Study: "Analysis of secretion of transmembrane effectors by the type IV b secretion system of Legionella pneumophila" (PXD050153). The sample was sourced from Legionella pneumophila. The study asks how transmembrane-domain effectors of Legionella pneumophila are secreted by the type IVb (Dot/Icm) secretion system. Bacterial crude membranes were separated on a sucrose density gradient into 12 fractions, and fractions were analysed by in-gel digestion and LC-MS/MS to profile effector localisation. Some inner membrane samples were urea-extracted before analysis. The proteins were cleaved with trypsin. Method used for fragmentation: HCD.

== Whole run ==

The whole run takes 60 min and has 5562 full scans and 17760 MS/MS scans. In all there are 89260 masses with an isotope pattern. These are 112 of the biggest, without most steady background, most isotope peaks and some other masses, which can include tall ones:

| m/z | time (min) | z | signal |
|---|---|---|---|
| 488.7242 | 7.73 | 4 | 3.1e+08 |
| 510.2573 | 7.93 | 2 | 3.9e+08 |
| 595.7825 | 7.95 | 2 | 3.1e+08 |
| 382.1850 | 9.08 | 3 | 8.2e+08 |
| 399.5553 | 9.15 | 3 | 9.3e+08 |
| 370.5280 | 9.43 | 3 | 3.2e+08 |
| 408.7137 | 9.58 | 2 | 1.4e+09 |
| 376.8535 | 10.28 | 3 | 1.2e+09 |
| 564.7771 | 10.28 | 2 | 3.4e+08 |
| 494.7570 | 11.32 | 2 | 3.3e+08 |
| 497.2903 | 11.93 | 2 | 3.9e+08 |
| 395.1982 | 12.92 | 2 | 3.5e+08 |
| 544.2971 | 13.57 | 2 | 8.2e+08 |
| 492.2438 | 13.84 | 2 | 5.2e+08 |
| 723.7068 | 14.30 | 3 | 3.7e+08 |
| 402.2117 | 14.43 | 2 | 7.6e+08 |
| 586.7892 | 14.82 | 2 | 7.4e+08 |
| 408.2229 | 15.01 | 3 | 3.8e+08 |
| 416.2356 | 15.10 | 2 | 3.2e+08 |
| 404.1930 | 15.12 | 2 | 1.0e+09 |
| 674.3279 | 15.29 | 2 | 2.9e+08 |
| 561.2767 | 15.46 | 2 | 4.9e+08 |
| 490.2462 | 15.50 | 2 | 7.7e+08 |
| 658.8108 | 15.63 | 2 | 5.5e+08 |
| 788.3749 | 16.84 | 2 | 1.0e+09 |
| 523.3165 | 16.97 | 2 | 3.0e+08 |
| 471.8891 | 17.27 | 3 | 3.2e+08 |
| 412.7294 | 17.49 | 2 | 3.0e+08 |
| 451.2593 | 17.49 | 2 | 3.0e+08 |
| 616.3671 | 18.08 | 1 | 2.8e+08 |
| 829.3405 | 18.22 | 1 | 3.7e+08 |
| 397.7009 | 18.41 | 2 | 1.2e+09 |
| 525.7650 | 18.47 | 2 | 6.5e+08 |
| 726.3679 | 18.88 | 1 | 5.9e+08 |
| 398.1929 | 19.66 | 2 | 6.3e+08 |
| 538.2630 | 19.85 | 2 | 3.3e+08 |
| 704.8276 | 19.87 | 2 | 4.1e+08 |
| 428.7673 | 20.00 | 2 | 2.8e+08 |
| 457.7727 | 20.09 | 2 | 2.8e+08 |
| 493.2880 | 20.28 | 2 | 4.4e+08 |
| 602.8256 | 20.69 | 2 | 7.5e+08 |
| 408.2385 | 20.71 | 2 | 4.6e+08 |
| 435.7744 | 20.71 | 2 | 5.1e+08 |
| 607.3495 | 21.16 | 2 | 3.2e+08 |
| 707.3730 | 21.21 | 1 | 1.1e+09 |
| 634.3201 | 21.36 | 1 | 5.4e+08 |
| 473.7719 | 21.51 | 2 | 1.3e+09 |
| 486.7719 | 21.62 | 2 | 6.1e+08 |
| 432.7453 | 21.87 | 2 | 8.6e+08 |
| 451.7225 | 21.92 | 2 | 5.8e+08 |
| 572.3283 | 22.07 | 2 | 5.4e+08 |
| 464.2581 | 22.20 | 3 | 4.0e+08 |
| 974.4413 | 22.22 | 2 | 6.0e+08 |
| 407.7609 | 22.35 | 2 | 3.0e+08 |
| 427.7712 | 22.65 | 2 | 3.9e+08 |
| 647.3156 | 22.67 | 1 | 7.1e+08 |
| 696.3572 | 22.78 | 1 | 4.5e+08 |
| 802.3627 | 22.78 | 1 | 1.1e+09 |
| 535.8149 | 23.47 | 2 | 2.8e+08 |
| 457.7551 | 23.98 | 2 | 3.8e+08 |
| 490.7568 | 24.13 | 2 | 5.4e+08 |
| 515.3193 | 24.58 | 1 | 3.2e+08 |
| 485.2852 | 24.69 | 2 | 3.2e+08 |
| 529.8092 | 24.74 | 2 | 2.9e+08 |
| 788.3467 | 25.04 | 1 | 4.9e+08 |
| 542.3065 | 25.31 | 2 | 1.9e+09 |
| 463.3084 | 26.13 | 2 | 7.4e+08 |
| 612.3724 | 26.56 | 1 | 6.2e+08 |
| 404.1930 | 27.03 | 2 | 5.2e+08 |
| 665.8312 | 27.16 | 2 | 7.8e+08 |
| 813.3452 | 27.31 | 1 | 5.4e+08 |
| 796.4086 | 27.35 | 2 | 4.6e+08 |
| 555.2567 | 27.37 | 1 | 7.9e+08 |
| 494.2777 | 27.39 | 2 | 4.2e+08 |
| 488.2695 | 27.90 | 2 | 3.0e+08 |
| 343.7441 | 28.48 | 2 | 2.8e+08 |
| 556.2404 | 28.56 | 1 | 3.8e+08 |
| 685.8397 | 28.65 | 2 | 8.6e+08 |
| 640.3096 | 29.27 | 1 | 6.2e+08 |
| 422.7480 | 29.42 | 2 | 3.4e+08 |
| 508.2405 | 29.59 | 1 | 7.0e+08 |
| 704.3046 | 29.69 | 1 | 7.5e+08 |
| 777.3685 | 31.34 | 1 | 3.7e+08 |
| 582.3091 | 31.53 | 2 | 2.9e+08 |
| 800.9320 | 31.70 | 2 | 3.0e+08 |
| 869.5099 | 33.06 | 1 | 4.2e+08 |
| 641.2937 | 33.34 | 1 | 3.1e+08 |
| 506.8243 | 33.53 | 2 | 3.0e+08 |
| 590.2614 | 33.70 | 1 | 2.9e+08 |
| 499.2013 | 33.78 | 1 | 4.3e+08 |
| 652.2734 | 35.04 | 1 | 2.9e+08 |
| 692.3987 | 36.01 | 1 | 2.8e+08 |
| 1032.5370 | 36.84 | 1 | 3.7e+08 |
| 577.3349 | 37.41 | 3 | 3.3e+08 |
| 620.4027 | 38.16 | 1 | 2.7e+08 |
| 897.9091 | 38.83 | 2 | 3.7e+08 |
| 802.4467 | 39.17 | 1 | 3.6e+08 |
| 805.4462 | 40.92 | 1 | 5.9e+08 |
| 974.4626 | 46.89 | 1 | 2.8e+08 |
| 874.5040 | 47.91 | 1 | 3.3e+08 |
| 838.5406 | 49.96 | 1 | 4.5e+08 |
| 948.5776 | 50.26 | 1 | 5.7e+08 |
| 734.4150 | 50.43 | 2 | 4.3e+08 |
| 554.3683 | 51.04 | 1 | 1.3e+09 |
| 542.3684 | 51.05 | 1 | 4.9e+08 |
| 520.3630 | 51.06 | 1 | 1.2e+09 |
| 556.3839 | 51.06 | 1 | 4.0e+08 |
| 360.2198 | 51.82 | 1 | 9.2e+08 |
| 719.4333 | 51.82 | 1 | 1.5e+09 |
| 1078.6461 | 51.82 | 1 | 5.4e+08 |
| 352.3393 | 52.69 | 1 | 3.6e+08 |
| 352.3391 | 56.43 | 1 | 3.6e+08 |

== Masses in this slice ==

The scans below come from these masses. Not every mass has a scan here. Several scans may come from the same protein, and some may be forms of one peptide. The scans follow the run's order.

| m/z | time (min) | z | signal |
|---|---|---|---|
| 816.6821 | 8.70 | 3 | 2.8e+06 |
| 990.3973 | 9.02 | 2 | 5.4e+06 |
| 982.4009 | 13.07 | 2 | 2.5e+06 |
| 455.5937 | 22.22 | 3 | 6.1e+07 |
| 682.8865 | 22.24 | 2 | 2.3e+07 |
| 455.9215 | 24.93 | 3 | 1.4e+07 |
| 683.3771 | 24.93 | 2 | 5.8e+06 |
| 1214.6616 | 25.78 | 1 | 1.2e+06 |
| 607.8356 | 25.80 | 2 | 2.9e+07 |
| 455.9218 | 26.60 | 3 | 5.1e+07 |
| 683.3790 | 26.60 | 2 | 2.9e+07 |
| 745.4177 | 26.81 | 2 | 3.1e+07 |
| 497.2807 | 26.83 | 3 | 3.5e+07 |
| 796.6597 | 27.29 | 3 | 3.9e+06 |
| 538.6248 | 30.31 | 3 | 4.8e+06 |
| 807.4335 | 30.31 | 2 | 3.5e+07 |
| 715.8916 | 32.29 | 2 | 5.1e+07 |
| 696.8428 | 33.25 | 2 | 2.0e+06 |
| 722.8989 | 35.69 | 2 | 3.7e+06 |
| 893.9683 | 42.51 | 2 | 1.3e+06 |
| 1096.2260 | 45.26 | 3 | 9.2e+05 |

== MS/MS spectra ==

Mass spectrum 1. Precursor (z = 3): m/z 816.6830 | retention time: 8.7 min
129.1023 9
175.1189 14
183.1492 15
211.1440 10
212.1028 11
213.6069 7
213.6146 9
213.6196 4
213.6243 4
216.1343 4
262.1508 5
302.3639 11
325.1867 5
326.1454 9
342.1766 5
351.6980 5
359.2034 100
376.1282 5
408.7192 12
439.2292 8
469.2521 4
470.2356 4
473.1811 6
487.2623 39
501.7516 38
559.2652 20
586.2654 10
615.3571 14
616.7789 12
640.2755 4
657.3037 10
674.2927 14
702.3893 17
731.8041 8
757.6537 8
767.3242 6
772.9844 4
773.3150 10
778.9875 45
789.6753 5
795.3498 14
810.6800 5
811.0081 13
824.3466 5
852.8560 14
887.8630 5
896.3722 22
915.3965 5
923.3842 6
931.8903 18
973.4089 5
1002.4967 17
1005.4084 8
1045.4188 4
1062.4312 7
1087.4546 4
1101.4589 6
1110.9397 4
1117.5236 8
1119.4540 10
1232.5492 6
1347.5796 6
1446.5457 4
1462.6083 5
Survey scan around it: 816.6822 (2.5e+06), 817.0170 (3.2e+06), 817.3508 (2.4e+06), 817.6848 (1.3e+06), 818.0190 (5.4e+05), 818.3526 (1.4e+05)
Match: LPNNM[+15.9949]ASGNADDDDGENSKQPSR
Chance of being right: 99%
Labelled peaks: 175.12 = y1 +R, 262.15 = y2 +S, 359.20 = y3 +P, 487.26 = y4 +Q, 615.36 = y5 +K, 702.39 = y6 +S, 351.70 = y6 2+, 408.72 = y7 2+ +N, 1002.50 = y9 +GE, 501.75 = y9 2+, 1117.52 = y10 +D, 559.27 = y10 2+, 1232.55 = y11 +D, 616.78 = y11 2+, 1347.58 = y12 +D, 674.29 = y12 2+, 1462.61 = y13 +D, 731.80 = y13 2+, 767.32 = y14 2+ +A, 824.35 = y15 2+ +N, 852.86 = y16 2+ +G, 896.37 = y17 2+ +S, 931.89 = y18 2+ +A, 1005.41 = y19 2+ +M[+15.9949], 1062.43 = y20 2+ +N, 1119.45 = y21 2+ +N, 778.99 = y22 3+ +P, 211.14 = b2 +LP, 325.19 = b3 +N, 439.23 = b4 +N, 586.27 = b5 +M[+15.9949], 657.30 = b6 +A, 915.40 = b9 +SGN, 1101.46 = b11 +AD, 1446.55 = b14 +DDD, 1045.42 = b20 2+, 342.18 = y3-NH3, 469.25 = y4-H2O, 470.24 = y4-NH3, 887.86 = y17-NH3 2+, 923.38 = y18-NH3 2+, 973.41 = y19-CH4SO 2+, 1087.45 = y21-CH4SO 2+, 1110.94 = y21-NH3 2+, 640.28 = b6-NH3, 183.15 = a2, 795.35 = precursor-CH4SO 3+, 810.68 = precursor-H2O 3+, 811.01 = precursor-NH3 3+, 212.10 = int(PN), 216.13 = int(SK), 326.15 = int(PNN), 376.13 = int(NNM[+15.9949]), 473.18 = int(PNNM[+15.9949])

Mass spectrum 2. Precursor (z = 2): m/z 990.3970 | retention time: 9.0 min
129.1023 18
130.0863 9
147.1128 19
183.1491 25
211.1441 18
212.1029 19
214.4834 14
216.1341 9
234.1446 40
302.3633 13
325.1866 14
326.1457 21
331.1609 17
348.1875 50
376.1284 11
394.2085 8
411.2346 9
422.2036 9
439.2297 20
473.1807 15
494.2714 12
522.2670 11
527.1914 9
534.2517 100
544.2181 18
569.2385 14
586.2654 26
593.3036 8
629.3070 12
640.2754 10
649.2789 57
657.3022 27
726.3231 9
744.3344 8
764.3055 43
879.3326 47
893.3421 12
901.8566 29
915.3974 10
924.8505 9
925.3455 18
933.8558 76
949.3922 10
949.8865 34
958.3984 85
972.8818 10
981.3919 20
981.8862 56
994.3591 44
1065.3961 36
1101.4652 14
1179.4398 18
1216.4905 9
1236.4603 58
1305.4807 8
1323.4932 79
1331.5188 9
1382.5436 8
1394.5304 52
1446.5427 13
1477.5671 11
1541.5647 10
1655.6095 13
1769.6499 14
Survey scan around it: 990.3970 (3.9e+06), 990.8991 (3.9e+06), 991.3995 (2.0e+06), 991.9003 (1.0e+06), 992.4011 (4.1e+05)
Compared with scan 1, this peptide measures about 468.25 Da lighter. Recurring here: that scan's b2, b3, b4, b5, b6, b9, b11 and b14. Shifted by that mass: scan 1's y5 to 147.11 (y1 here), y6 to 234.14 (y2 here), y9 to 534.25 (y5 here), y10 to 649.28 (y6 here), y11 to 764.31 (y7 here).
Match: LPNNM[+15.9949]ASGNADDDDGENSK
Chance of being right: 99%
Labelled peaks: 147.11 = y1 +K, 234.14 = y2 +S, 348.19 = y3 +N, 534.25 = y5 +GE, 649.28 = y6 +D, 764.31 = y7 +D, 879.33 = y8 +D, 994.36 = y9 +D, 1065.40 = y10 +A, 1179.44 = y11 +N, 1236.46 = y12 +G, 1323.49 = y13 +S, 1394.53 = y14 +A, 1541.56 = y15 +M[+15.9949], 1655.61 = y16 +N, 1769.65 = y17 +N, 933.86 = y18 2+ +P, 211.14 = b2 +LP, 325.19 = b3 +N, 439.23 = b4 +N, 586.27 = b5 +M[+15.9949], 657.30 = b6 +A, 744.33 = b7 +S, 915.40 = b9 +GN, 1101.47 = b11 +AD, 1216.49 = b12 +D, 1331.52 = b13 +D, 1446.54 = b14 +D, 129.10 = y1-H2O, 130.09 = y1-NH3, 216.13 = y2-H2O, 331.16 = y3-NH3, 1305.48 = y13-H2O, 1477.57 = y15-CH4SO, 901.86 = y18-CH4SO 2+, 924.85 = y18-H2O 2+, 925.35 = y18-NH3 2+, 422.20 = b4-NH3, 522.27 = b5-CH4SO, 569.24 = b5-NH3, 593.30 = b6-CH4SO, 640.28 = b6-NH3, 726.32 = b7-H2O, 1382.54 = b14-CH4SO, 183.15 = a2, 411.23 = a4, 629.31 = a6, 958.40 = precursor-CH4SO 2+, 981.39 = precursor-H2O 2+, 981.89 = precursor-NH3 2+, 212.10 = int(PN), 326.15 = int(PNN), 376.13 = int(NNM[+15.9949]), 473.18 = int(PNNM[+15.9949]), 544.22 = int(PNNM[+15.9949]A)

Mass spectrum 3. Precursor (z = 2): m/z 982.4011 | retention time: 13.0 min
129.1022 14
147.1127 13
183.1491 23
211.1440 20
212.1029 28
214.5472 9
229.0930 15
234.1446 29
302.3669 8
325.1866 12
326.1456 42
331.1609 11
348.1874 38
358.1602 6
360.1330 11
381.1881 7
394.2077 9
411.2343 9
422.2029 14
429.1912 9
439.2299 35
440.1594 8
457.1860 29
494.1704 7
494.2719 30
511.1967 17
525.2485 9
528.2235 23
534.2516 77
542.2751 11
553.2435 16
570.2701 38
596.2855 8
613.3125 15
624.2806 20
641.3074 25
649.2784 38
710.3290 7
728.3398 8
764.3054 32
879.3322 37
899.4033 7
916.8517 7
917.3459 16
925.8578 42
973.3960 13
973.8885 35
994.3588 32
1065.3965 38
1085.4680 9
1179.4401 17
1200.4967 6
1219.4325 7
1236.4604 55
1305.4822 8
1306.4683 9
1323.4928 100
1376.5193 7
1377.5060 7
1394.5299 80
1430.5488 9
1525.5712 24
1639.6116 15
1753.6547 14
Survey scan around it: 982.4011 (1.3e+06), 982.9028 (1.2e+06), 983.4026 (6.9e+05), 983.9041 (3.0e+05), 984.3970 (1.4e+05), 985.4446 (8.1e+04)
Relative to scan 2, the neutral mass is about 15.99 Da lighter. Shared peaks include that scan's y7, y8, y9, y10, y11, y12, y13 and y14. Shifted by that mass: scan 2's b5 to 570.27, b6 to 641.31, b7 to 728.34, b9 to 899.40, b11 to 1085.47.
Match: LPNNMASGNADDDDGENSK
Chance of being right: 99%
Labelled peaks: 147.11 = y1 +K, 234.14 = y2 +S, 348.19 = y3 +N, 534.25 = y5 +GE, 649.28 = y6 +D, 764.31 = y7 +D, 879.33 = y8 +D, 994.36 = y9 +D, 1065.40 = y10 +A, 1179.44 = y11 +N, 1236.46 = y12 +G, 1323.49 = y13 +S, 1394.53 = y14 +A, 1525.57 = y15 +M, 1639.61 = y16 +N, 1753.65 = y17 +N, 925.86 = y18 2+ +P, 211.14 = b2 +LP, 325.19 = b3 +N, 439.23 = b4 +N, 570.27 = b5 +M, 641.31 = b6 +A, 728.34 = b7 +S, 899.40 = b9 +GN, 1085.47 = b11 +AD, 1200.50 = b12 +D, 1430.55 = b14 +DD, 129.10 = y1-H2O, 331.16 = y3-NH3, 1219.43 = y12-NH3, 1305.48 = y13-H2O, 1306.47 = y13-NH3, 1376.52 = y14-H2O, 1377.51 = y14-NH3, 916.85 = y18-H2O 2+, 917.35 = y18-NH3 2+, 422.20 = b4-NH3, 553.24 = b5-NH3, 624.28 = b6-NH3, 710.33 = b7-H2O, 183.15 = a2, 411.23 = a4, 542.28 = a5, 613.31 = a6, 973.40 = precursor-H2O 2+, 973.89 = precursor-NH3 2+, 212.10 = int(PN), 229.09 = int(NN), 326.15 = int(PNN), 360.13 = int(NNM), 457.19 = int(PNNM), 528.22 = int(PNNMA)

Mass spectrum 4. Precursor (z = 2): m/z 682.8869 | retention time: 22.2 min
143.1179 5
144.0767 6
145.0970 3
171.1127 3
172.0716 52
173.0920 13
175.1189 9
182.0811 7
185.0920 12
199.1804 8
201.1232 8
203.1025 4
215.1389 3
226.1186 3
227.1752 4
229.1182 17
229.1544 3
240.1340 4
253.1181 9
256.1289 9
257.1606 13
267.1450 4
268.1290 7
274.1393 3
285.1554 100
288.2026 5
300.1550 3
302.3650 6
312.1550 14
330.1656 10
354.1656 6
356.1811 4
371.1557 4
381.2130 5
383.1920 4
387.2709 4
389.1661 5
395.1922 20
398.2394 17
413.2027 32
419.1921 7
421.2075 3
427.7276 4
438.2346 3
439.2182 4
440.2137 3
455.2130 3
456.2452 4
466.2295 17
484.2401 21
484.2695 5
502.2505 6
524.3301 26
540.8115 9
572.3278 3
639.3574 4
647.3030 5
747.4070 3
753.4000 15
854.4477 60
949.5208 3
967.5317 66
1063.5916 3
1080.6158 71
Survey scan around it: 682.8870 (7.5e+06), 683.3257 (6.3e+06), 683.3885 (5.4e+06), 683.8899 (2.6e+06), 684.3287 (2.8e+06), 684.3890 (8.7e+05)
Match: NGIIITNDHVIR
Chance of being right: 99%
Labelled peaks: 175.12 = y1 +R, 288.20 = y2 +I, 387.27 = y3 +V, 524.33 = y4 +H, 639.36 = y5 +D, 753.40 = y6 +N, 854.45 = y7 +T, 427.73 = y7 2+, 967.53 = y8 +I, 484.27 = y8 2+, 1080.62 = y9 +I, 540.81 = y9 2+, 172.07 = b2 +NG, 285.16 = b3 +I, 398.24 = b4 +I, 949.52 = y8-H2O, 1063.59 = y9-NH3, 267.15 = b3-H2O, 268.13 = b3-NH3, 381.21 = b4-NH3, 144.08 = a2, 257.16 = a3, 143.12 = int(GI-CO), 171.11 = int(GI), 199.18 = int(II-CO), 215.14 = int(IT), 227.18 = int(II)

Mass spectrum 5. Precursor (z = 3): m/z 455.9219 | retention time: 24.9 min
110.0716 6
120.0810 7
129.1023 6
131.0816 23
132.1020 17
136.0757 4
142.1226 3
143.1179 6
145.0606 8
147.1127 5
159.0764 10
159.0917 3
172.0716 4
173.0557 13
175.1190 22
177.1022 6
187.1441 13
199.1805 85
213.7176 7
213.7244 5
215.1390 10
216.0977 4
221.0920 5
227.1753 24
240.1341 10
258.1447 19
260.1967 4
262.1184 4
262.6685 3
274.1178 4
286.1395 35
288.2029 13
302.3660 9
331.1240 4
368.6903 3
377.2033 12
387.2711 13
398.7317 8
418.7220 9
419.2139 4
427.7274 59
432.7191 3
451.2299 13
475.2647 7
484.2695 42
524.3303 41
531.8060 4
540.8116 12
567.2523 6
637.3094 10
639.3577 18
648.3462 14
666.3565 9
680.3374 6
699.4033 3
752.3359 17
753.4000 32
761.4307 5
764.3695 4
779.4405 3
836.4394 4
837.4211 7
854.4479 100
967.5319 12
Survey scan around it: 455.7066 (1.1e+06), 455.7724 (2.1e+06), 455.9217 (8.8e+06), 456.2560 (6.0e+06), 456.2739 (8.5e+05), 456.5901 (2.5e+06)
Relative to scan 4, this peptide measures about 0.98 Da heavier. The peaks in common include scan 4's y4, y5, y6, y7, y7 2+, y8, y8 2+ and y9 2+. Shifted by that mass: scan 4's b2 to 173.06, b3 to 286.14.
Match: N[+0.9840]GIIITNDHVIR
Chance of being right: 98%
Labelled peaks: 175.12 = y1 +R, 288.20 = y2 +I, 387.27 = y3 +V, 524.33 = y4 +H, 262.67 = y4 2+, 639.36 = y5 +D, 753.40 = y6 +N, 377.20 = y6 2+, 854.45 = y7 +T, 427.73 = y7 2+, 967.53 = y8 +I, 484.27 = y8 2+, 540.81 = y9 2+ +I, 173.06 = b2 +N[+0.9840]G, 286.14 = b3 +I, 368.69 = y6-NH3 2+, 836.44 = y7-H2O, 837.42 = y7-NH3, 418.72 = y7-H2O 2+, 419.21 = y7-NH3 2+, 475.26 = y8-H2O 2+, 531.81 = y9-H2O 2+, 145.06 = a2, 258.14 = a3, 187.14 = int(IT-CO), 199.18 = int(II-CO), 215.14 = int(IT), 216.10 = int(TN), 227.18 = int(II), 331.12 = int(TND), 110.07 = H immonium

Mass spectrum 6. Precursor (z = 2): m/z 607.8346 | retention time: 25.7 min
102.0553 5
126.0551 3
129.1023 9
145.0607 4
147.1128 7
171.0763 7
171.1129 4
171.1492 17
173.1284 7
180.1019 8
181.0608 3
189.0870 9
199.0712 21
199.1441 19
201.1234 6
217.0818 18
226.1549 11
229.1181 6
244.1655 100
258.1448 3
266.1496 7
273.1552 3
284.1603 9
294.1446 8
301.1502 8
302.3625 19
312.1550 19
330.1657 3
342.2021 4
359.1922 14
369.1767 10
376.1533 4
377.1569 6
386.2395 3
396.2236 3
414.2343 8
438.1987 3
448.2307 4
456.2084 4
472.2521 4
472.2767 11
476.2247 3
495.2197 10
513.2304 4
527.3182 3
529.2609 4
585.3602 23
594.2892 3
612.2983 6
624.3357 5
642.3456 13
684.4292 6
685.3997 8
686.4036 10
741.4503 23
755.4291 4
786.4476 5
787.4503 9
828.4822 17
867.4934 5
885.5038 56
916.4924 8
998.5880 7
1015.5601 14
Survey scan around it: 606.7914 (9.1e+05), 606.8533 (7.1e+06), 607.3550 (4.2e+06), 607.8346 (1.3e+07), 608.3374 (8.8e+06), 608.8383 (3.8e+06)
Match: ESIGSGVIIDPK
Chance of being right: 99%
Labelled peaks: 147.11 = y1 +K, 244.17 = y2 +P, 359.19 = y3 +D, 472.28 = y4 +I, 585.36 = y5 +I, 684.43 = y6 +V, 741.45 = y7 +G, 828.48 = y8 +S, 885.50 = y9 +G, 998.59 = y10 +I, 217.08 = b2 +ES, 330.17 = b3 +I, 129.10 = y1-H2O, 226.15 = y2-H2O, 867.49 = y9-H2O, 199.07 = b2-H2O, 312.16 = b3-H2O, 369.18 = b4-H2O, 456.21 = b5-H2O, 513.23 = b6-H2O, 612.30 = b7-H2O, 102.06 = a1, 189.09 = a2, 145.06 = int(GS), 171.11 = int(IG), 173.13 = int(SI-CO), 201.12 = int(SI), 229.12 = int(ID), 258.14 = int(SIG), 301.15 = int(GSGV), 342.20 = int(IID)

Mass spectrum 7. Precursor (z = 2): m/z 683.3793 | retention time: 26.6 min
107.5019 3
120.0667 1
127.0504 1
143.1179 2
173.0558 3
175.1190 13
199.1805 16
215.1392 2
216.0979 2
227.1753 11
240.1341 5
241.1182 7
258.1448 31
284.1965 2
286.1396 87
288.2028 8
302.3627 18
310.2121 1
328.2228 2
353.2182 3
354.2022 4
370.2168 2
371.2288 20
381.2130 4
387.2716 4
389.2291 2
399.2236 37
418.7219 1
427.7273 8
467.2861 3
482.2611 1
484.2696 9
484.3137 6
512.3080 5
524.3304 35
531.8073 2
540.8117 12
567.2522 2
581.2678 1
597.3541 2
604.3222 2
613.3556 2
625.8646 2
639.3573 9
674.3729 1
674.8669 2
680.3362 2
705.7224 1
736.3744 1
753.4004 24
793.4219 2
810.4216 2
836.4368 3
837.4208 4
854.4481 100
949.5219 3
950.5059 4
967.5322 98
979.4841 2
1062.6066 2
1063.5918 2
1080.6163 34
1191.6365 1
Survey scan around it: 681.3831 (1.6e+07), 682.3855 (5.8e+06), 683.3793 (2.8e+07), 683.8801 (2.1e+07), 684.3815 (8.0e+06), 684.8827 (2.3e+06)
The same neutral mass as scan 5, at another charge, but 2 min later. The peaks in common include scan 5's y4, y5, y6, y7, y7 2+, y8, y8 2+ and y9 2+.
Match: N[+0.9840]GIIITNDHVIR
Chance of being right: 99%
Labelled peaks: 175.12 = y1 +R, 288.20 = y2 +I, 387.27 = y3 +V, 524.33 = y4 +H, 639.36 = y5 +D, 753.40 = y6 +N, 854.45 = y7 +T, 427.73 = y7 2+, 967.53 = y8 +I, 484.27 = y8 2+, 1080.62 = y9 +I, 540.81 = y9 2+, 597.35 = y10 2+ +I, 625.86 = y11 2+ +G, 173.06 = b2 +N[+0.9840]G, 286.14 = b3 +I, 399.22 = b4 +I, 512.31 = b5 +I, 613.36 = b6 +T, 979.48 = b9 +NDH, 1191.64 = b11 +VI, 736.37 = y6-NH3, 836.44 = y7-H2O, 837.42 = y7-NH3, 418.72 = y7-H2O 2+, 949.52 = y8-H2O, 950.51 = y8-NH3, 1062.61 = y9-H2O, 1063.59 = y9-NH3, 531.81 = y9-H2O 2+, 381.21 = b4-H2O, 258.14 = a3, 371.23 = a4, 484.31 = a5, 674.37 = precursor-H2O 2+, 674.87 = precursor-NH3 2+, 199.18 = int(II-CO), 215.14 = int(IT), 216.10 = int(TN), 227.18 = int(II), 284.20 = int(GII), 310.21 = int(IIT-H2O), 328.22 = int(IIT)

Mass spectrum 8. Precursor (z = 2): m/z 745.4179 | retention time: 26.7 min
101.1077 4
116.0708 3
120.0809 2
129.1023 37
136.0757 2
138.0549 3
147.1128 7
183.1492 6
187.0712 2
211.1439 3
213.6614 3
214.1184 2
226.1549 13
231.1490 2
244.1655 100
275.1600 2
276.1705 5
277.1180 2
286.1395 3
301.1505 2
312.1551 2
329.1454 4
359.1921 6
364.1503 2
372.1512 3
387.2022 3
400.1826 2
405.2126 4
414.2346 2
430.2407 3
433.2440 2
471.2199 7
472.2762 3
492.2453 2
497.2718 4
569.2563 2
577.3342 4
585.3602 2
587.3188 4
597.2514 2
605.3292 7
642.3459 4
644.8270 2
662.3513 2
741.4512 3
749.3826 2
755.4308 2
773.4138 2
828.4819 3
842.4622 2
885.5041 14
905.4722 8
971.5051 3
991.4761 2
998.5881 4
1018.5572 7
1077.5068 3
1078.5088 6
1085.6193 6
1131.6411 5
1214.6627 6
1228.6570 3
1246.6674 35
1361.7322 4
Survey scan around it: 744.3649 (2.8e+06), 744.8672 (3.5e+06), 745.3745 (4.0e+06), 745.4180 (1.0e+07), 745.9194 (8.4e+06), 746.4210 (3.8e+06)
Against scan 6, the neutral mass is about 275.17 Da heavier. Shared peaks include scan 6's y2, y3, y4, y5, y7, y8, y9 and y10. Moved by the same mass: that scan's b2 to 492.25 (b4 here), b3 to 605.33 (b5 here).
Match: KFESIGSGVIIDPK
Chance of being right: 99%
Labelled peaks: 147.11 = y1 +K, 244.17 = y2 +P, 359.19 = y3 +D, 472.28 = y4 +I, 585.36 = y5 +I, 741.45 = y7 +GV, 828.48 = y8 +S, 885.50 = y9 +G, 998.59 = y10 +I, 1085.62 = y11 +S, 1214.66 = y12 +E, 1361.73 = y13 +F, 276.17 = b2 +KF, 405.21 = b3 +E, 492.25 = b4 +S, 605.33 = b5 +I, 662.35 = b6 +G, 749.38 = b7 +S, 905.47 = b9 +GV, 1018.56 = b10 +I, 1131.64 = b11 +I, 1246.67 = b12 +D, 129.10 = y1-H2O, 226.15 = y2-H2O, 387.20 = b3-H2O, 587.32 = b5-H2O, 1228.66 = b12-H2O, 101.11 = a1, 577.33 = a5, 277.12 = int(FE), 301.15 = int(GSGV), 364.15 = int(FES), 120.08 = F immonium

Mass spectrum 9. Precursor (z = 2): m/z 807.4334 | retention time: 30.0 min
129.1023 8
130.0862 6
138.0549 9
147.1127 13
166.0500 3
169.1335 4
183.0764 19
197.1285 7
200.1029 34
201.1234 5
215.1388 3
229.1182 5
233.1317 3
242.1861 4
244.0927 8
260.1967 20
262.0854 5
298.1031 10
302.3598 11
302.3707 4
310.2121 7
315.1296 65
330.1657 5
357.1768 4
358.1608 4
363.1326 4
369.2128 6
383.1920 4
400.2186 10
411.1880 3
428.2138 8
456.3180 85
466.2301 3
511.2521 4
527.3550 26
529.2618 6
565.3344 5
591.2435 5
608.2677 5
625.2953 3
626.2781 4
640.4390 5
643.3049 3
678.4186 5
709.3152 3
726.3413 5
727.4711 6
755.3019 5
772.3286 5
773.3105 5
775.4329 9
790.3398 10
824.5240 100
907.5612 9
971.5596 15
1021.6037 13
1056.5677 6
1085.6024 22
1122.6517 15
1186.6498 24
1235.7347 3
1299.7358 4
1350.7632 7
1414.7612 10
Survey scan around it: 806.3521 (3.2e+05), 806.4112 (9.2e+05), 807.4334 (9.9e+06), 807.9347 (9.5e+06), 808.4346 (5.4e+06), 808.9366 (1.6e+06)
Match: AQDLTNM[+15.9949]PSLAPVLK
Chance of being right: 99%
Labelled peaks: 147.11 = y1 +K, 260.20 = y2 +L, 456.32 = y4 +PV, 527.36 = y5 +A, 640.44 = y6 +L, 727.47 = y7 +S, 824.52 = y8 +P, 971.56 = y9 +M[+15.9949], 1085.60 = y10 +N, 1186.65 = y11 +T, 1299.74 = y12 +L, 1414.76 = y13 +D, 200.10 = b2 +AQ, 315.13 = b3 +D, 428.21 = b4 +L, 529.26 = b5 +T, 643.30 = b6 +N, 790.34 = b7 +M[+15.9949], 129.10 = y1-H2O, 130.09 = y1-NH3, 242.19 = y2-H2O, 907.56 = y9-CH4SO, 1021.60 = y10-CH4SO, 1122.65 = y11-CH4SO, 1235.73 = y12-CH4SO, 1350.76 = y13-CH4SO, 183.08 = b2-NH3, 298.10 = b3-NH3, 411.19 = b4-NH3, 511.25 = b5-H2O, 625.30 = b6-H2O, 626.28 = b6-NH3, 726.34 = b7-CH4SO, 772.33 = b7-H2O, 773.31 = b7-NH3, 400.22 = a4, 775.43 = precursor-CH4SO 2+, 169.13 = int(PV-CO), 197.13 = int(PV), 201.12 = int(SL), 215.14 = int(LT), 229.12 = int(DL), 244.09 = int(QD), 262.09 = int(NM[+15.9949]), 310.21 = int(PVL), 330.17 = int(DLT), 357.18 = int(QDL), 363.13 = int(TNM[+15.9949]), 369.21 = int(PSLA), 565.33 = int(PSLAPV)

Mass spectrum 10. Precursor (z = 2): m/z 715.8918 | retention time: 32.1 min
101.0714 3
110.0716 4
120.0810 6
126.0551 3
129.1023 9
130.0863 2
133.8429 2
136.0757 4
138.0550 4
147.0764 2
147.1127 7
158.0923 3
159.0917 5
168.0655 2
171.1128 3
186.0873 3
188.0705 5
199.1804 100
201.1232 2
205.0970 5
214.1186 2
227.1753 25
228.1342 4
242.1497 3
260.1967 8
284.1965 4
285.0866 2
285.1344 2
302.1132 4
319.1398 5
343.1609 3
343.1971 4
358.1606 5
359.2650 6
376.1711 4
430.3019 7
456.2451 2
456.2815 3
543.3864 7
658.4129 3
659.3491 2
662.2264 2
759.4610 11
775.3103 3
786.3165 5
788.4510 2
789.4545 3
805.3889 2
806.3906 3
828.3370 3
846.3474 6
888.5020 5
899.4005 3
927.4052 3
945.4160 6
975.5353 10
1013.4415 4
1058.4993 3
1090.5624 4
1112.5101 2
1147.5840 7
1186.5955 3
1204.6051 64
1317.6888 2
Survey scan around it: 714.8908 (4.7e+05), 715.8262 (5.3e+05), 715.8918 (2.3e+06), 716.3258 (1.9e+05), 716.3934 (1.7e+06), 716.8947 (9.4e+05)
Match: LIGGDSETDLAVLK
Chance of being right: 99%
Labelled peaks: 147.11 = y1 +K, 260.20 = y2 +L, 359.27 = y3 +V, 430.30 = y4 +A, 543.39 = y5 +L, 658.41 = y6 +D, 759.46 = y7 +T, 888.50 = y8 +E, 975.54 = y9 +S, 1090.56 = y10 +D, 1147.58 = y11 +G, 1204.61 = y12 +G, 1317.69 = y13 +I, 659.35 = y13 2+, 227.18 = b2 +LI, 284.20 = b3 +G, 456.25 = b5 +GD, 129.10 = y1-H2O, 130.09 = y1-NH3, 1186.60 = y12-H2O, 199.18 = a2, 171.11 = int(IG), 228.13 = int(IGG), 343.16 = int(IGGD)

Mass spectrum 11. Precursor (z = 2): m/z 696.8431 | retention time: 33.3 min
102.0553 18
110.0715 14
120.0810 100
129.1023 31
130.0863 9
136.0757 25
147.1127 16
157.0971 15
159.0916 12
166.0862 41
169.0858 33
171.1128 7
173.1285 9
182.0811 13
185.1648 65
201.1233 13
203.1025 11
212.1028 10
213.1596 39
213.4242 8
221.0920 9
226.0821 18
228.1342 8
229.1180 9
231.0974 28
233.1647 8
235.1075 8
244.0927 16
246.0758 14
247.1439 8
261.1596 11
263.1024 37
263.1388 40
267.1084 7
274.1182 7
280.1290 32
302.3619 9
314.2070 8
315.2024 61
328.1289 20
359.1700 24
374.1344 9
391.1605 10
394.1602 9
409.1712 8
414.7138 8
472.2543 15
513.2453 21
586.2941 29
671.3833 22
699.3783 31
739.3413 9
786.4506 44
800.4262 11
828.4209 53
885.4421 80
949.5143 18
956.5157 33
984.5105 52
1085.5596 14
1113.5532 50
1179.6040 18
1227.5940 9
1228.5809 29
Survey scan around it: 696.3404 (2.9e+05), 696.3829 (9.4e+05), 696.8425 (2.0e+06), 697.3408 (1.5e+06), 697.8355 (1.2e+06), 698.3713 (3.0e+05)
Match: RSDLNIEGVENF
Chance of being right: 99%
Labelled peaks: 166.09 = y1 +F, 280.13 = y2 +N, 409.17 = y3 +E, 359.17 = b3 +RSD, 472.25 = b4 +L, 586.29 = b5 +N, 699.38 = b6 +I, 828.42 = b7 +E, 414.71 = b7 2+, 885.44 = b8 +G, 984.51 = b9 +V, 1113.55 = b10 +E, 1227.59 = b11 +N, 263.10 = y2-NH3, 391.16 = y3-H2O, 671.38 = a6, 800.43 = a7, 956.52 = a9, 1085.56 = a10, 102.06 = E immonium, 120.08 = F immonium

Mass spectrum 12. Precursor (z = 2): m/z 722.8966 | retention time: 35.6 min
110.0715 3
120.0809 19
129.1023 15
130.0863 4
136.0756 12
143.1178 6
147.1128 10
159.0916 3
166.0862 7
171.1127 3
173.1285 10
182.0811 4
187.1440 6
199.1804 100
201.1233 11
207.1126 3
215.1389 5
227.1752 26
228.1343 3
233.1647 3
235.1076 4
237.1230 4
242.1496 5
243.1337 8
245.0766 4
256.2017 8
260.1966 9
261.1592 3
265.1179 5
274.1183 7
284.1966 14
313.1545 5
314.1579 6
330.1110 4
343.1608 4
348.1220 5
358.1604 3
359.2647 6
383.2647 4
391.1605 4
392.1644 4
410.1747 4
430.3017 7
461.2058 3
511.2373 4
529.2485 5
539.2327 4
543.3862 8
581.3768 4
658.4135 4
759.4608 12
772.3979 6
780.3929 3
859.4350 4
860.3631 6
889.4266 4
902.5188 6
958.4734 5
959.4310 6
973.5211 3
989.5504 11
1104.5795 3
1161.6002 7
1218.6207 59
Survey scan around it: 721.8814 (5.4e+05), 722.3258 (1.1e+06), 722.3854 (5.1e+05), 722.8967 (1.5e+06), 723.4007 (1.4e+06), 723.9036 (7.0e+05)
Relative to scan 10, the neutral mass is about 14.01 Da heavier. The peaks in common include scan 10's b3, y1, y2, y3, y4, y5, y6 and y7. Moved by the same mass: that scan's y8 to 902.52, y9 to 989.55, y10 to 1104.58, y11 to 1161.60, y12 to 1218.62.
Match: LIGGDSE[+14.0157]TDLAVLK
Chance of being right: 90%
Labelled peaks: 147.11 = y1 +K, 260.20 = y2 +L, 359.26 = y3 +V, 430.30 = y4 +A, 543.39 = y5 +L, 658.41 = y6 +D, 759.46 = y7 +T, 902.52 = y8 +E[+14.0157], 989.55 = y9 +S, 1104.58 = y10 +D, 1161.60 = y11 +G, 1218.62 = y12 +G, 227.18 = b2 +LI, 284.20 = b3 +G, 129.10 = y1-H2O, 130.09 = y1-NH3, 199.18 = a2, 256.20 = a3, 143.12 = int(IG-CO), 171.11 = int(IG), 228.13 = int(IGG), 343.16 = int(IGGD)

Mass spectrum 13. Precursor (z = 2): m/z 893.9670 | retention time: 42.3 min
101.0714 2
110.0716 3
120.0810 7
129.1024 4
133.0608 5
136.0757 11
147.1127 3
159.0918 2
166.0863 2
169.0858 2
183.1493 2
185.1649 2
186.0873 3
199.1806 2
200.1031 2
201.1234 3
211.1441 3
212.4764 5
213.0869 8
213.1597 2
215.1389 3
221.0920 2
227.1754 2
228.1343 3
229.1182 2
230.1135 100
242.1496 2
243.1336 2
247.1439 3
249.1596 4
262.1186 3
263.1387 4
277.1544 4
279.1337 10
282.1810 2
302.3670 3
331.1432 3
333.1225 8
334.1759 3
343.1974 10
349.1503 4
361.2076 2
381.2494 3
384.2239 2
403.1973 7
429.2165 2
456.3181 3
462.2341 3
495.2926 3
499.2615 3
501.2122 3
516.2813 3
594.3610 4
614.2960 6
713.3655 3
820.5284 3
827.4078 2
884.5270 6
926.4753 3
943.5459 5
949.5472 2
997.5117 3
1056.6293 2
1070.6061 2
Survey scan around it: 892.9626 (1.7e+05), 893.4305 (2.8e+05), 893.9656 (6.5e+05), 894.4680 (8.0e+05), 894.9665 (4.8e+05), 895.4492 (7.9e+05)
Match: NAM[+15.9949]PAIVNVAVQGYLPN
Chance of being right: 90%
Labelled peaks: 133.06 = y1 +N, 230.11 = y2 +P, 343.20 = y3 +L, 186.09 = b2 +NA, 333.12 = b3 +M[+15.9949], 501.21 = b5 +PA, 614.30 = b6 +I, 713.37 = b7 +V, 827.41 = b8 +N, 926.48 = b9 +V, 997.51 = b10 +A, 213.09 = y2-NH3, 183.15 = int(LP-CO), 185.16 = int(IV-CO), 211.14 = int(LP), 213.16 = int(IV), 221.09 = int(GY), 228.13 = int(VQ), 249.16 = int(YL-CO), 277.15 = int(YL), 282.18 = int(PAI), 334.18 = int(GYL), 349.15 = int(QGY), 381.25 = int(PAIV), 384.22 = int(VNVA), 429.22 = int(M[+15.9949]PAI), 462.23 = int(QGYL), 495.29 = int(PAIVN), 594.36 = int(PAIVNV), 101.07 = Q immonium, 136.08 = Y immonium

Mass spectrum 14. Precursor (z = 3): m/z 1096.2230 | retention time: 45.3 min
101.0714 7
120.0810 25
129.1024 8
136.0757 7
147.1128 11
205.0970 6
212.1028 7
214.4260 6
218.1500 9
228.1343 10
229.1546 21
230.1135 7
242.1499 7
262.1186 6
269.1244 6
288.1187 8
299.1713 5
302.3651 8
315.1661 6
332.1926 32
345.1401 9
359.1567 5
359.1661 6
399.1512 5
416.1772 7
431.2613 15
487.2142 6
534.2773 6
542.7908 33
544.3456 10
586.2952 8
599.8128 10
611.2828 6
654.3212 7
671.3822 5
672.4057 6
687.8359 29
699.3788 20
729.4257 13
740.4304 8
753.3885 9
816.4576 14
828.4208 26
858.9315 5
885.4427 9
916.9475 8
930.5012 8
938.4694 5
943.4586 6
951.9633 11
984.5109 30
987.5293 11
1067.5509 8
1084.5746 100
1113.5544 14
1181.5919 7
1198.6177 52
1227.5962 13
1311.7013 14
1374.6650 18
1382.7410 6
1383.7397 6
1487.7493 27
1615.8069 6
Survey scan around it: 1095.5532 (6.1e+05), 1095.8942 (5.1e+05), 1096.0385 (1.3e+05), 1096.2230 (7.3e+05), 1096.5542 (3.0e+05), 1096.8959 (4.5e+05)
Match: RSDLNIEGVENFIQTDAAINPGNSGGALVNAK via the M+2 peak
Chance of being right: 99%
Labelled peaks: 147.11 = y1 +K, 218.15 = y2 +A, 332.19 = y3 +N, 431.26 = y4 +V, 544.35 = y5 +L, 672.41 = y7 +GA, 729.43 = y8 +G, 816.46 = y9 +S, 930.50 = y10 +N, 987.53 = y11 +G, 1084.57 = y12 +P, 542.79 = y12 2+, 1198.62 = y13 +N, 599.81 = y13 2+, 1311.70 = y14 +I, 1382.74 = y15 +A, 359.17 = b3 +RSD, 586.30 = b5 +LN, 699.38 = b6 +I, 828.42 = b7 +E, 885.44 = b8 +G, 984.51 = b9 +V, 1113.55 = b10 +E, 1227.60 = b11 +N, 1374.67 = b12 +F, 687.84 = b12 2+, 1487.75 = b13 +I, 1615.81 = b14 +Q, 858.93 = b15 2+ +T, 951.96 = b17 2+ +DA, 129.10 = y1-H2O, 315.17 = y3-NH3, 1067.55 = y12-NH3, 534.28 = y12-NH3 2+, 1181.59 = y13-NH3, 943.46 = b17-NH3 2+, 671.38 = a6, 212.10 = int(NP), 228.13 = int(LN), 230.11 = int(QT), 242.15 = int(IQ), 262.12 = int(NF), 269.12 = int(NPG), 288.12 = int(TDA), 299.17 = int(AIN), 345.14 = int(QTD), 359.16 = int(TDAA), 416.18 = int(QTDA), 101.07 = Q immonium, 120.08 = F immonium, 1383.74 = y15 isotope

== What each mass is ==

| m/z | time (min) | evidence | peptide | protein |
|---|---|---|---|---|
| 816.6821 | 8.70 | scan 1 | LPNNM[+15.9949]ASGNADDDDGENSKQPSR | Do family serine endopeptidase (A0AAN5PFR8) |
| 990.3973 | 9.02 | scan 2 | LPNNM[+15.9949]ASGNADDDDGENSK | Do family serine endopeptidase (A0AAN5PFR8) |
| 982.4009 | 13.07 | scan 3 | LPNNMASGNADDDDGENSK | Do family serine endopeptidase (A0AAN5PFR8) |
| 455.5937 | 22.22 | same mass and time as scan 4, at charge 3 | NGIIITNDHVIR | Do family serine endopeptidase (A0AAN5PFR8) |
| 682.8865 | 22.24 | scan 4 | NGIIITNDHVIR | Do family serine endopeptidase (A0AAN5PFR8) |
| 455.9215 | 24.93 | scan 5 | N[+0.9840]GIIITNDHVIR | Do family serine endopeptidase (A0AAN5PFR8) |
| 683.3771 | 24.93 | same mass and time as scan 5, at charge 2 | N[+0.9840]GIIITNDHVIR | Do family serine endopeptidase (A0AAN5PFR8) |
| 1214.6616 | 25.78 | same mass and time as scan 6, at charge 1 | ESIGSGVIIDPK | Do family serine endopeptidase (A0AAN5PFR8) |
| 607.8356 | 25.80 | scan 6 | ESIGSGVIIDPK | Do family serine endopeptidase (A0AAN5PFR8) |
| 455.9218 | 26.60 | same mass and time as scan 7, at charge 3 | N[+0.9840]GIIITNDHVIR | Do family serine endopeptidase (A0AAN5PFR8) |
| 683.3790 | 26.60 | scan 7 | N[+0.9840]GIIITNDHVIR | Do family serine endopeptidase (A0AAN5PFR8) |
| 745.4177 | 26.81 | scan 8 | KFESIGSGVIIDPK | Do family serine endopeptidase (A0AAN5PFR8) |
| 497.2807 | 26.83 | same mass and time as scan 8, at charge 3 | KFESIGSGVIIDPK | Do family serine endopeptidase (A0AAN5PFR8) |
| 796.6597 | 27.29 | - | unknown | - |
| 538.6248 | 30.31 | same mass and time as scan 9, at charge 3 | AQDLTNM[+15.9949]PSLAPVLK | Do family serine endopeptidase (A0AAN5PFR8) |
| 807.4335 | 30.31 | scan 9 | AQDLTNM[+15.9949]PSLAPVLK | Do family serine endopeptidase (A0AAN5PFR8) |
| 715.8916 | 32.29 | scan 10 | LIGGDSETDLAVLK | Do family serine endopeptidase (A0AAN5PFR8) |
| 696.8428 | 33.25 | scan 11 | RSDLNIEGVENF | Do family serine endopeptidase (A0AAN5PFR8) |
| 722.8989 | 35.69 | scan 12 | LIGGDSE[+14.0157]TDLAVLK | Do family serine endopeptidase (A0AAN5PFR8) |
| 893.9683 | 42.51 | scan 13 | NAM[+15.9949]PAIVNVAVQGYLPN | Do family serine endopeptidase (A0AAN5PFR8) |
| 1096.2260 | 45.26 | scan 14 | RSDLNIEGVENFIQTDAAINPGNSGGALVNAK via the M+2 peak | Do family serine endopeptidase (A0AAN5PFR8) |

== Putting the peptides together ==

- Scans 1, 2, 3, 4, 5, 6, 7, 8, 9, 10, 11, 12, 13 and 14: 10 peptides of Do family serine endopeptidase (JBJ86_02010, A0AAN5PFR8). These scans cover residues 31-82, 89-114, 133-146 and 197-228 of its 466 residues.